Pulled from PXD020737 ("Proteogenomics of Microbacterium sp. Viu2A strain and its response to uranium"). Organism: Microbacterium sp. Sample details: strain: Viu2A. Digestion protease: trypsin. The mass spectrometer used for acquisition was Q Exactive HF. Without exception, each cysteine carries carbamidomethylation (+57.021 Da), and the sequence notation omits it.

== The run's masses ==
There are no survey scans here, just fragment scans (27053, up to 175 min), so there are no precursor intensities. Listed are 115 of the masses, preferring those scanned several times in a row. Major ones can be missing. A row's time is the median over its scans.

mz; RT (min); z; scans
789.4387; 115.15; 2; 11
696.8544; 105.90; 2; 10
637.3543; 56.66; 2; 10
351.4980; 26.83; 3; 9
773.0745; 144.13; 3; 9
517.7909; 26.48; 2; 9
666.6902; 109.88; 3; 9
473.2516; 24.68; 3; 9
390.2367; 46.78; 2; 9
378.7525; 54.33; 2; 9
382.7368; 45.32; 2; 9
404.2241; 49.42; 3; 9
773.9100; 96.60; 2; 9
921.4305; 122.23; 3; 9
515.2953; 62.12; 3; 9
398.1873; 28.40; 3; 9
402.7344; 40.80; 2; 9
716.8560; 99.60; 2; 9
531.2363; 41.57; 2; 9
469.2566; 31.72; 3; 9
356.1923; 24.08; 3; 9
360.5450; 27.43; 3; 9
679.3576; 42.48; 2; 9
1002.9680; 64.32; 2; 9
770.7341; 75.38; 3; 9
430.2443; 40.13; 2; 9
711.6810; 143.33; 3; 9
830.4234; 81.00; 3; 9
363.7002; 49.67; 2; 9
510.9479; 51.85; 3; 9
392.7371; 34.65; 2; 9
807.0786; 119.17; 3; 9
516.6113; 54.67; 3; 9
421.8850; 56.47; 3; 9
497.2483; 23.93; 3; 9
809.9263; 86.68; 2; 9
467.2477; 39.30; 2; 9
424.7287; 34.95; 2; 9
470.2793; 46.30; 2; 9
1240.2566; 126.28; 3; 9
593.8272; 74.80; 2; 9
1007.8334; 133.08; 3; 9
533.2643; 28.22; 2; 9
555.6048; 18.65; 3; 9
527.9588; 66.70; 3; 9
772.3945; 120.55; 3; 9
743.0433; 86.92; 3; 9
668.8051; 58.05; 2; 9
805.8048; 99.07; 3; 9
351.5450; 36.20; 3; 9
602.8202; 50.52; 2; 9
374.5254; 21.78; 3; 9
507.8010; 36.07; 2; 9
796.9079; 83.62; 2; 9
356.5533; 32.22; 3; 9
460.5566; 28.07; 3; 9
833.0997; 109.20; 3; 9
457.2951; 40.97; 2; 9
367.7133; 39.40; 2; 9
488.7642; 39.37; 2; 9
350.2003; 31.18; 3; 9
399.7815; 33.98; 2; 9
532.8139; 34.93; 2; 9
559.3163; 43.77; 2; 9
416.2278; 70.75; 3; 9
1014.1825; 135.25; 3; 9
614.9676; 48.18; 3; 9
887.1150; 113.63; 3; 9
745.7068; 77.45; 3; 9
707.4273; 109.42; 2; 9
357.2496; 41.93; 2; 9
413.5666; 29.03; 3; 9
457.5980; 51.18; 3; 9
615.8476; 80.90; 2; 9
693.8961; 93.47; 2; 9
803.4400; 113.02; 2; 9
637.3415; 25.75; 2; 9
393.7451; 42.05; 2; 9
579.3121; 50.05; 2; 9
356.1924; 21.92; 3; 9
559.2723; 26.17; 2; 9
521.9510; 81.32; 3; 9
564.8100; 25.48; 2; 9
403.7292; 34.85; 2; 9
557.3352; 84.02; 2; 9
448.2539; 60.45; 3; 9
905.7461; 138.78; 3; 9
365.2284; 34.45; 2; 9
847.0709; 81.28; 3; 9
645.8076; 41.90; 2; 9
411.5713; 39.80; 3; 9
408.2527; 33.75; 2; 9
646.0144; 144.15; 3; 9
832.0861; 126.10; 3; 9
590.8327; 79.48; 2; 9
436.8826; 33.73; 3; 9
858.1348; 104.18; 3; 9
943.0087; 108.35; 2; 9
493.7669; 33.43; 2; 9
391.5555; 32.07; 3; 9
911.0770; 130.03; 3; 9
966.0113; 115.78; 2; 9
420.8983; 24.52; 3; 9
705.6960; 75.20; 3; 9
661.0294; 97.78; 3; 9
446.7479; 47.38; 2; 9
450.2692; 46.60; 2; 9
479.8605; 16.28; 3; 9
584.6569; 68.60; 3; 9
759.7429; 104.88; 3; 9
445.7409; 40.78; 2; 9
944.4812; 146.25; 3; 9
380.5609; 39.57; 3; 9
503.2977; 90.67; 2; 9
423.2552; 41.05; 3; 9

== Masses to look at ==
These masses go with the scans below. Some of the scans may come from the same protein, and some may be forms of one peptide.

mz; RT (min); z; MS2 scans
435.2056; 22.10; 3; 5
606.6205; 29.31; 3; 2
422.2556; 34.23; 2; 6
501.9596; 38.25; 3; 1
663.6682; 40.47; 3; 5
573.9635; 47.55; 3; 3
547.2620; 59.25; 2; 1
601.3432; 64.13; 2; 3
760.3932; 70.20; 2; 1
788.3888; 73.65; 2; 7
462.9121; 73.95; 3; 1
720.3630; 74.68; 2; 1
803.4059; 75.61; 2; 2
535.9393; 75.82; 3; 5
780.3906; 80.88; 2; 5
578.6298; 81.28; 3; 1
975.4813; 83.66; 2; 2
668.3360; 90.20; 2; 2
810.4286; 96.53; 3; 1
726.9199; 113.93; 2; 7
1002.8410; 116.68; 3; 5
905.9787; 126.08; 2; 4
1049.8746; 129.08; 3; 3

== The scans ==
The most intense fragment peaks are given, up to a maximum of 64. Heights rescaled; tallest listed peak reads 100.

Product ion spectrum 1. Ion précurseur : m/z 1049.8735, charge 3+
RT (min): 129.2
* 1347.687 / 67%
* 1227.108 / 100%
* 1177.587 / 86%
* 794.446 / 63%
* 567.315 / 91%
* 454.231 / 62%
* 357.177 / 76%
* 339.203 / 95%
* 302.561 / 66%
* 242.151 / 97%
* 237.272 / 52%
Annotated peaks: 242.151 = b3; 339.203 = internal-PLQ; 357.177 = b4; 454.231 = b5; 567.315 = b6; 794.446 = b8; 1177.587 = y22++; 1227.108 = y23++; 1347.687 = y25++
Best hit: AGIDPLQVEIDEVILGAANQAGEDNRNVAR [toss-up, 60%]

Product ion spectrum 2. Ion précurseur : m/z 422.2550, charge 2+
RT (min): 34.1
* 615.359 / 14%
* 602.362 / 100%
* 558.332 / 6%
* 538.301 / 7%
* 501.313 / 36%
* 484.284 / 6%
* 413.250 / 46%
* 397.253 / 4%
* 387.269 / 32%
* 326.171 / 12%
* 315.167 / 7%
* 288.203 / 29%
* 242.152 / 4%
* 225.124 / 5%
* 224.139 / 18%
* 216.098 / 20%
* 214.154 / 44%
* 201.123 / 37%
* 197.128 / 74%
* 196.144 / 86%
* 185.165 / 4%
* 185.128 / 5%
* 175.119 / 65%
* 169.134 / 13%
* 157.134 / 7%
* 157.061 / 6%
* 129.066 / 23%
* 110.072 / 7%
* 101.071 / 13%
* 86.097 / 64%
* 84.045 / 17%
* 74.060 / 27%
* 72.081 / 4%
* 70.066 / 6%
Annotated peaks: 72.081 = immonium V; 74.060 = immonium T; 84.045 = immonium Q-NH3; 86.097 = immonium L/I; 101.071 = a1; 175.119 = y1; 214.154 = a2; 216.098 = internal-TN; 224.139 = b2-H2O; 225.124 = b2-NH3; 242.152 = b2; 288.203 = y2; 315.167 = internal-TNV; 326.171 = b3-NH3; 387.269 = y3; 413.250 = prec-H2O++; 484.284 = y4-NH3; 501.313 = y4; 538.301 = b5-H2O; 602.362 = y5
Best hit: QITNVLR [toss-up, 50%]; alternatively QITNVIR [toss-up, 50%]
I/L variants: identical fragment masses.

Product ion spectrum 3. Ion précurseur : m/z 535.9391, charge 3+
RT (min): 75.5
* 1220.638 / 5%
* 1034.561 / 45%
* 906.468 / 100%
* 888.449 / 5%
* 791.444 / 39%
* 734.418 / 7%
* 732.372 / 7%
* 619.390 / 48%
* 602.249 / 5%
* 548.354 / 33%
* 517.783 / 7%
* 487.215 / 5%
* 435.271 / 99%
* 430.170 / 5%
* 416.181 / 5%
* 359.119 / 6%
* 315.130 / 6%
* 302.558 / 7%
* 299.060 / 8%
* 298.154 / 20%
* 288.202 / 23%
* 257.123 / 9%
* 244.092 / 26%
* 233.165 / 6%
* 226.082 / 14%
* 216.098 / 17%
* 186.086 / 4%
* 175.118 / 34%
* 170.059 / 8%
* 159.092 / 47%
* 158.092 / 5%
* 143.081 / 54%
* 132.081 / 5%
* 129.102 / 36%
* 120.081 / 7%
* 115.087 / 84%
Annotated peaks: 115.087 = a2; 120.081 = immonium F; 143.081 = b2; 158.092 = y1-NH3; 159.092 = immonium W; 175.118 = y1; 186.086 = internal-AN; 216.098 = internal-NE-CO; 226.082 = internal-NE-H2O; 244.092 = internal-NE; 257.123 = b3; 288.202 = y2; 315.130 = internal-ANE; 359.119 = internal-DGDA; 430.170 = internal-NEW; 435.271 = y3; 517.783 = y9++; 548.354 = y4; 619.390 = y5; 732.372 = y12++; 734.418 = y6; 791.444 = y7; 888.449 = y8-H2O; 906.468 = y8; 1034.561 = y9; 1220.638 = y10
Best hit: AANEWKDGDALFLR [near certain, 99%]

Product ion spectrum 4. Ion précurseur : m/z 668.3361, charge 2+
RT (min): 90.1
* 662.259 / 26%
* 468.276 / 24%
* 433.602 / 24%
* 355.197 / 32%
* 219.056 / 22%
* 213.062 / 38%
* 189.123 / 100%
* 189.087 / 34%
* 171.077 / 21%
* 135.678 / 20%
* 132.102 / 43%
Annotated peaks: 132.102 = y1; 171.077 = b2-H2O; 189.087 = b2; 189.123 = y2; 355.197 = internal-PVSA; 662.259 = b7-H2O
Best hit: STSTDSTPVSAIGL [toss-up, 60%]

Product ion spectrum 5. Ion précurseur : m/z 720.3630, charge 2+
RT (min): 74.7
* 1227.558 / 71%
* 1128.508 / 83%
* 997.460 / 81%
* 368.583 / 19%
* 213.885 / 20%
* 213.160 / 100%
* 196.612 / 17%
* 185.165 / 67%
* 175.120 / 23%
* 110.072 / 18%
Annotated peaks: 175.120 = y1; 185.165 = a2; 213.160 = b2; 997.460 = y8; 1128.508 = y9; 1227.558 = y10
Best hit: IVVMSYQSLEDR [very likely, 90%]

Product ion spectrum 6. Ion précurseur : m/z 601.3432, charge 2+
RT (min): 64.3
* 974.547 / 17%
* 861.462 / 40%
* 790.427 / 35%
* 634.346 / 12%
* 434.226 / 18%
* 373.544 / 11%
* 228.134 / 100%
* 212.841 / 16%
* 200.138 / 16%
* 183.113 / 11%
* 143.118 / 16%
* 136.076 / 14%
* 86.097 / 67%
Annotated peaks: 86.097 = immonium L/I; 200.138 = a2; 228.134 = b2; 434.226 = y4; 634.346 = y6; 790.427 = y8; 861.462 = y9; 974.547 = y10
Best hit: INLAGVTVSAEK [very likely, 90%]

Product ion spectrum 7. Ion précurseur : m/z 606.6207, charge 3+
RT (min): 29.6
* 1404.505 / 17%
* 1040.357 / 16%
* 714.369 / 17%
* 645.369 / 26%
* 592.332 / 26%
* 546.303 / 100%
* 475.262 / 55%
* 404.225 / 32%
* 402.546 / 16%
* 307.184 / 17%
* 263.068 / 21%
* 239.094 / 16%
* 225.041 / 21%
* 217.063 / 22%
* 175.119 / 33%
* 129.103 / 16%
Annotated peaks: 175.119 = y1; 263.068 = b2; 404.225 = y4; 475.262 = y5; 546.303 = y6; 592.332 = y12++; 645.369 = y7; 714.369 = y14++
Best hit: M(ox)DQDEPRGEVVAAGATR [near certain, 99%]

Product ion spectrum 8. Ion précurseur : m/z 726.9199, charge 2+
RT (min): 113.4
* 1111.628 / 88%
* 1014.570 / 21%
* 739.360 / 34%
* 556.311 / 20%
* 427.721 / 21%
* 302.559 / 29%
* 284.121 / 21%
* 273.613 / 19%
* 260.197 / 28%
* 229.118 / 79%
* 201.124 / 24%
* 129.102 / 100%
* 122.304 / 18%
Annotated peaks: 201.124 = a2; 229.118 = b2; 260.197 = y2; 284.121 = internal-PAD; 556.311 = y10++; 1014.570 = y9; 1111.628 = y10
Best hit: LDLPADVNIEIKL [very likely, 90%]

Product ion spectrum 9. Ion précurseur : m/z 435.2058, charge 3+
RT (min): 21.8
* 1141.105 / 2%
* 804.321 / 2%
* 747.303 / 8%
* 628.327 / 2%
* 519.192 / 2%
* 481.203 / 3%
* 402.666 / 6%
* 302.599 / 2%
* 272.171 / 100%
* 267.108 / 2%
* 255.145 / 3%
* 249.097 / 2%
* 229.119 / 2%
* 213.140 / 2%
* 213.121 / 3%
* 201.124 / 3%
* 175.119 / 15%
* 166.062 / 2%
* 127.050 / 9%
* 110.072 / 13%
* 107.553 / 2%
Annotated peaks: 110.072 = immonium H; 175.119 = y1; 201.124 = internal-DI-CO; 229.119 = internal-DI; 249.097 = internal-HE-H2O; 255.145 = y2-NH3; 267.108 = internal-HE; 272.171 = y2; 402.666 = b7++; 481.203 = internal-HDLD; 519.192 = internal-HEHD; 804.321 = b7
Best hit: GDIHEHDLDPR [very likely, 90%]

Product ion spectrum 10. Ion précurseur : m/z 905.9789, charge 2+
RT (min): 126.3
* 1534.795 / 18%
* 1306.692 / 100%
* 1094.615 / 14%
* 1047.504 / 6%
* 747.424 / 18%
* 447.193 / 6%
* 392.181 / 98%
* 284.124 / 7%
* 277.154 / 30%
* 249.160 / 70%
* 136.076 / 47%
Annotated peaks: 136.076 = immonium Y; 249.160 = a2; 277.154 = b2; 284.124 = internal-PDA; 392.181 = b3; 747.424 = y7; 1094.615 = y10; 1306.692 = y12; 1534.795 = y14
Best hit: YIDLPDAYLSVTEALK [likely, 65%]; alternatively YIDLPDAYLSVTEAIK [long shot, 25%]
I/L variants: identical fragment masses.

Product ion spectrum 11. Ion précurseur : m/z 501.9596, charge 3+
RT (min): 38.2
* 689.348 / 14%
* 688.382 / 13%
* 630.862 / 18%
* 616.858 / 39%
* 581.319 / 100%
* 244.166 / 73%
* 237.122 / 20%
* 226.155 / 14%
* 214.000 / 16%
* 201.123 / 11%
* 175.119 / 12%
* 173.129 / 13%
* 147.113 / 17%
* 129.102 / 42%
Annotated peaks: 129.102 = y1-H2O; 147.113 = y1; 226.155 = y2-H2O; 244.166 = y2; 581.319 = b10++; 616.858 = y11-H2O++; 630.862 = b11++
Best hit: RPVSERPPIEVPK [very likely, 90%]

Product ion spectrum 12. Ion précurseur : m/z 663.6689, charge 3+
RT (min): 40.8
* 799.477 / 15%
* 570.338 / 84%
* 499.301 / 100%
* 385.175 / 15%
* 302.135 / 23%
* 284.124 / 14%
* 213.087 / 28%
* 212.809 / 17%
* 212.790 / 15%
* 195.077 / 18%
Annotated peaks: 213.087 = b2-H2O; 284.124 = b3-H2O; 302.135 = b3; 385.175 = b4-H2O; 499.301 = y5; 570.338 = y6; 799.477 = y8
Best hit: (ac)-STATLSKDDNDTKAPLGGR [toss-up, 60%]

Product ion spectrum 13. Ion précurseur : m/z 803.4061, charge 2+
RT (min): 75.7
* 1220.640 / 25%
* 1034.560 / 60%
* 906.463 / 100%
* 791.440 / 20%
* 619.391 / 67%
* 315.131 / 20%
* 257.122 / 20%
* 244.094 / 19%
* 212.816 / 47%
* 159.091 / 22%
The same neutral mass as scan 3, in a different charge state and at about the same time. The peaks in common include scan 3's b3, y5, y7, y8, y9 and y10.
Annotated peaks: 159.091 = immonium W; 244.094 = internal-NE; 257.122 = b3; 315.131 = internal-ANE; 619.391 = y5; 791.440 = y7; 906.463 = y8; 1034.560 = y9; 1220.640 = y10
Best hit: AANEWKDGDALFLR [very likely, 90%]

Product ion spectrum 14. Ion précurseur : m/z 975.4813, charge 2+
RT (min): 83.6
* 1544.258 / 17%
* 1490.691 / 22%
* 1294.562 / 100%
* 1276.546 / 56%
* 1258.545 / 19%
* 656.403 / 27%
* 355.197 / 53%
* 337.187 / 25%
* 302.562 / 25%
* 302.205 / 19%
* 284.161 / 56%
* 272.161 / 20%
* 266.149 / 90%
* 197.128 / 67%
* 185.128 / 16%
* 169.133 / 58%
Annotated peaks: 266.149 = internal-PVS-H2O; 272.161 = internal-SAI; 284.161 = internal-PVS; 302.205 = y3; 355.197 = internal-PVSA; 656.403 = y7; 1276.546 = b12-H2O; 1294.562 = b12; 1490.691 = b14
Best hit: ELDEKSTSTDSTPVSAIGL [toss-up, 60%]

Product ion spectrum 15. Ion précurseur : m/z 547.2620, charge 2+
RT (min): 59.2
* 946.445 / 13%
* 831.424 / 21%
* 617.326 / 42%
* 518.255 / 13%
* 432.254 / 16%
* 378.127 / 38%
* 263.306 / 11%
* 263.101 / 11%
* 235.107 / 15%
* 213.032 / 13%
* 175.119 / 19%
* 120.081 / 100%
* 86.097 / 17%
Annotated peaks: 120.081 = immonium F; 175.119 = y1; 235.107 = a2; 263.101 = b2; 378.127 = b3; 518.255 = y4; 617.326 = y5; 831.424 = y7; 946.445 = y8
Best hit: FDDVVDEVR [near certain, 99%]

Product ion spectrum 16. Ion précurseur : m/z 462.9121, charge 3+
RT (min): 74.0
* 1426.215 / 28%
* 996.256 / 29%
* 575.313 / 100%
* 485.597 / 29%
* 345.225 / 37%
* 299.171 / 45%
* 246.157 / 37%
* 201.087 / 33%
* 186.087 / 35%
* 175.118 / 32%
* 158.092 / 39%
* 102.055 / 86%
Annotated peaks: 102.055 = immonium E; 158.092 = a2; 175.118 = y1; 186.087 = b2; 201.087 = internal-AE; 246.157 = y2; 299.171 = b3; 345.225 = y3; 575.313 = y5
Best hit: NALIAEAETEVAR [near certain, 99%]

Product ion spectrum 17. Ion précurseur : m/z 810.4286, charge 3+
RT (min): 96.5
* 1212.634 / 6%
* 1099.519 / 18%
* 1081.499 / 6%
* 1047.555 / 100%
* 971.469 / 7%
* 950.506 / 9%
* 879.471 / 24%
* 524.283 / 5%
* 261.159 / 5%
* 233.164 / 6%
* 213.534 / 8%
Annotated peaks: 524.283 = y10++; 879.471 = y8; 950.506 = y9; 971.469 = b10; 1047.555 = y10; 1099.519 = b12
Best hit: LPDSVTTAEGAGIGIPAGTAYQALR [very likely, 90%]

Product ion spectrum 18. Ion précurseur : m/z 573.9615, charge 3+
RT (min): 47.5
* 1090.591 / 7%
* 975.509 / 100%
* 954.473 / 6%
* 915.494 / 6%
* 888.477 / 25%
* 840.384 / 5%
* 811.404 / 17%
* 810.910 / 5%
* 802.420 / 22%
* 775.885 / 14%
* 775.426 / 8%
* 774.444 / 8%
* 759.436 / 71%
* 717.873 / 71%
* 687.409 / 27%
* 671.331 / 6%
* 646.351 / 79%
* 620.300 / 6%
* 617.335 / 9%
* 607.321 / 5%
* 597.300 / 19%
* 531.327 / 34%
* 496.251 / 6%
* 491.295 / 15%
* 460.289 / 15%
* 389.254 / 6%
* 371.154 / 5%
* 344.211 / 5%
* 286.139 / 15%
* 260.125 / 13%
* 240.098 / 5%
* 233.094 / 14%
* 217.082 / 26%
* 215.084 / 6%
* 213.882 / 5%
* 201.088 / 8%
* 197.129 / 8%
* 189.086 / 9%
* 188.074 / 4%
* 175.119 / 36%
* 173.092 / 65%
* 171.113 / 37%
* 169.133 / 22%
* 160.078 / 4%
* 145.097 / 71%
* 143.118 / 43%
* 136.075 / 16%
Annotated peaks: 136.075 = immonium Y; 143.118 = a2; 171.113 = b2; 175.119 = y1; 286.139 = b3; 496.251 = y4; 597.300 = y5; 717.873 = y12++; 810.910 = y14++
Best hit: VADPVQRDEITSAYR [very likely, 90%]
Likely interfering peptide: TASELDAATLR, charge 2, m/z 574.30; its peaks: 173.092 = b2; 260.125 = b3; 389.254 = y3; 460.289 = y4; 531.327 = y5; 646.351 = y6; 759.436 = y7; 888.477 = y8; 975.509 = y9

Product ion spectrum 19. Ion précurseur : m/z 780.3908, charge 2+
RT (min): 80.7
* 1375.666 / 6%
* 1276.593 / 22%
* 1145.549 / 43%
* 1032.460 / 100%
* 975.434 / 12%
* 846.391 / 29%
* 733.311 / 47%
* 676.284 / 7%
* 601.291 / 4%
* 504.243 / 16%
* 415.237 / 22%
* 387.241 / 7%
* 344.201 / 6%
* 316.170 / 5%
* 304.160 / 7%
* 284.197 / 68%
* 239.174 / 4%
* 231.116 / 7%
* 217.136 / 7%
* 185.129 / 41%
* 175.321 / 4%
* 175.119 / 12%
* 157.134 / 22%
Annotated peaks: 157.134 = a2; 175.119 = y1; 185.129 = b2; 231.116 = internal-VM; 284.197 = b3; 304.160 = y2; 344.201 = internal-IVM; 387.241 = a4; 415.237 = b4; 504.243 = y4; 676.284 = y6; 733.311 = y7; 846.391 = y8; 975.434 = y9; 1032.460 = y10; 1145.549 = y11; 1276.593 = y12; 1375.666 = y13
Best hit: AIVMIGEIGGDAEER [near certain, 99%]

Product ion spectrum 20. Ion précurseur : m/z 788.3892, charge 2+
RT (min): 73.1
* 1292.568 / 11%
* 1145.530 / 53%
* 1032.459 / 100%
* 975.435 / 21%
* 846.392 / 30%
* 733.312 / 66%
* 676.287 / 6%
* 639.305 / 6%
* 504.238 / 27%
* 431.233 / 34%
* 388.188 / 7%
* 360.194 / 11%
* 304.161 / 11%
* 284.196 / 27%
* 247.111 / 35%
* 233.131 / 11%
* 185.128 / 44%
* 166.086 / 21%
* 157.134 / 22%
Compared with scan 19, this peptide measures about 16.00 Da heavier. Shared peaks include that scan's y2, y4, y6, y7, y8, y9, y10 and y11. Shifted by that mass: scan 19's b4 to 431.233, y12 to 1292.568.
Annotated peaks: 157.134 = a2; 185.128 = b2; 247.111 = internal-VM(ox); 284.196 = b3; 304.161 = y2; 360.194 = internal-IVM(ox); 431.233 = b4; 504.238 = y4; 676.287 = y6; 733.312 = y7; 846.392 = y8; 975.435 = y9; 1032.459 = y10; 1145.530 = y11; 1292.568 = y12
Best hit: AIVM(ox)IGEIGGDAEER [near certain, 99%]

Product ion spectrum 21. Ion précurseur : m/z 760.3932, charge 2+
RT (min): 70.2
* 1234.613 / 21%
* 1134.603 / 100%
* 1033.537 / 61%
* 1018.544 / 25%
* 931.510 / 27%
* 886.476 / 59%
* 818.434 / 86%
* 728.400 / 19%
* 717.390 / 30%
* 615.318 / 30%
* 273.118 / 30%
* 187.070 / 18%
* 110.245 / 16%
Annotated peaks: 273.118 = b3; 615.318 = y6; 728.400 = y7; 886.476 = y9; 1033.537 = y10
Best hit: GSQITFSALGQSAPR [very likely, 90%]
Likely interfering peptide: GEVDTSITAELGTAR, charge 2, m/z 760.38; its peaks: 187.070 = b2; 717.390 = y7; 818.434 = y8; 931.510 = y9; 1018.544 = y10

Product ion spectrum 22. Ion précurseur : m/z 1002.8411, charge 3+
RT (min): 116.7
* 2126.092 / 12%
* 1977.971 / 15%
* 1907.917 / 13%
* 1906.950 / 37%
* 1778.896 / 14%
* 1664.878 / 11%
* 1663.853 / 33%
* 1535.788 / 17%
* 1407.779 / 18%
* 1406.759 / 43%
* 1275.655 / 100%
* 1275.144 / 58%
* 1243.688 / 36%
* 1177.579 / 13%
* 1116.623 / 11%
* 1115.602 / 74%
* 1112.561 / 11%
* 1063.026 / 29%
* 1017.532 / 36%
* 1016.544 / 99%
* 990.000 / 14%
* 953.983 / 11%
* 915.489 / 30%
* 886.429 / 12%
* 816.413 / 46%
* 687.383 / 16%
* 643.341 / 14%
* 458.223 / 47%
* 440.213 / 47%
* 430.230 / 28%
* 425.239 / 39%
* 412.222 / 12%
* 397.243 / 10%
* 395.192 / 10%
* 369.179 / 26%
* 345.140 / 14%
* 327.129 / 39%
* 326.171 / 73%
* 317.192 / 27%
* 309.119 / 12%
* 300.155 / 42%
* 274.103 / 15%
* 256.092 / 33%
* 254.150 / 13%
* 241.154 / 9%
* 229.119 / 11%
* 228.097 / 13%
Annotated peaks: 229.119 = internal-VE; 256.092 = internal-DGT-H2O; 274.103 = internal-DGT; 300.155 = b3; 317.192 = y3; 326.171 = internal-PVE; 345.140 = internal-ADGT; 425.239 = internal-PVEV; 430.230 = a5; 440.213 = b5-H2O; 458.223 = b5; 643.341 = internal-PVEVFA; 687.383 = y6; 816.413 = y7; 915.489 = y8; 953.983 = y17++; 1016.544 = y9; 1063.026 = y19++; 1112.561 = y20++; 1115.602 = y10; 1243.688 = y11; 1275.144 = y23++; 1275.655 = y23++ 13C; 1406.759 = y12; 1535.788 = y13; 1663.853 = y14; 1778.896 = y15; 1906.950 = y17; 1977.971 = y18
Best hit: LADGTPVEVFAGADQEYKVTVEQLEAAR [near certain, 99%]

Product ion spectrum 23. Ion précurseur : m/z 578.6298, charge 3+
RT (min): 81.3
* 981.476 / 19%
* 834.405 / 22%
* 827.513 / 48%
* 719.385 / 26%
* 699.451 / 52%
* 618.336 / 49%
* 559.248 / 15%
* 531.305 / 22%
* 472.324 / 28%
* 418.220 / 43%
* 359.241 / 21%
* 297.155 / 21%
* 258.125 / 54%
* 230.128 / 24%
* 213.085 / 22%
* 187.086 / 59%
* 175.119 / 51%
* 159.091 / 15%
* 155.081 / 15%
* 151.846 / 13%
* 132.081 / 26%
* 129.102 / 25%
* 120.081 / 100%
Annotated peaks: 120.081 = immonium F; 155.081 = internal-PG; 159.091 = immonium W; 175.119 = y1; 230.128 = a2; 258.125 = b2; 297.155 = internal-PGAA; 418.220 = y3; 531.305 = y4; 559.248 = internal-PGAAFD; 618.336 = y5; 719.385 = y6; 834.405 = y7; 981.476 = y8
Best hit: AWAKPGAAFDTSIGWR [near certain, 99%]

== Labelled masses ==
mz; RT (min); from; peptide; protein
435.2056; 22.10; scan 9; GDIHEHDLDPR; trpD
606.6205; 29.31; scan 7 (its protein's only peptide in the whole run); M(ox)DQDEPRGEVVAAGATR; secE (rests on one peptide)
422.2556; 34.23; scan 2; QITNVLR (I or L uncertain); rfbB
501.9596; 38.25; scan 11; RPVSERPPIEVPK; ftsH
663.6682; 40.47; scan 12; (ac)-STATLSKDDNDTKAPLGGR (uncertain); Cytochrome bc1 complex cytochrome b subunit (A0AAD3X5L8), if the peptide is right
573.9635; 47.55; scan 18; VADPVQRDEITSAYR; Class I SAM-dependent methyltransferase (A0AAJ5SHE0)
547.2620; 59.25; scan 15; FDDVVDEVR; Phospho-2-dehydro-3-deoxyheptonate aldolase (A0A4Y4B7J5)
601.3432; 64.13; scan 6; INLAGVTVSAEK; ABC transporter substrate-binding protein (A0AAD3ZZX5)
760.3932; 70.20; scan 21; GSQITFSALGQSAPR; HAD-IIB family hydrolase (A0ACD4B4F2)
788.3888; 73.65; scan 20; AIVM(ox)IGEIGGDAEER; sucD
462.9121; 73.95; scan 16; NALIAEAETEVAR; DivIVA domain-containing protein (A0ACD4B9V8)
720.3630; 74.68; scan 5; IVVMSYQSLEDR; rsmH
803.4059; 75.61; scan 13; AANEWKDGDALFLR; Single-stranded DNA-binding protein (A0ACD4B6E4)
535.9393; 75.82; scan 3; AANEWKDGDALFLR; Single-stranded DNA-binding protein (A0ACD4B6E4)
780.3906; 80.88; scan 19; AIVMIGEIGGDAEER; sucD
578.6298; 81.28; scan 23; AWAKPGAAFDTSIGWR; Putative beta-ketoadipyl-CoA thiolase (A0A4Y4B8Z9)
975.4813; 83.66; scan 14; ELDEKSTSTDSTPVSAIGL (uncertain); DivIVA domain-containing protein (A0ACD4B9V8), if the peptide is right
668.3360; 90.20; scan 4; STSTDSTPVSAIGL (uncertain); DivIVA domain-containing protein (A0ACD4B9V8), if the peptide is right
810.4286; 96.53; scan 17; LPDSVTTAEGAGIGIPAGTAYQALR; NADP-dependent oxidoreductase (A0AAD3ZZ67)
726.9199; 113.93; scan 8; LDLPADVNIEIKL; rpsJ
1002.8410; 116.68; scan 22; LADGTPVEVFAGADQEYKVTVEQLEAAR; Aminotransferase (A0AAD3ZZ84)
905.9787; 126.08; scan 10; YIDLPDAYLSVTEALK (I or L uncertain); CTP synthase (A0ACD4B9K5)
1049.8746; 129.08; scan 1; AGIDPLQVEIDEVILGAANQAGEDNRNVAR (uncertain); Putative beta-ketoadipyl-CoA thiolase (A0A4Y4B8Z9), if the peptide is right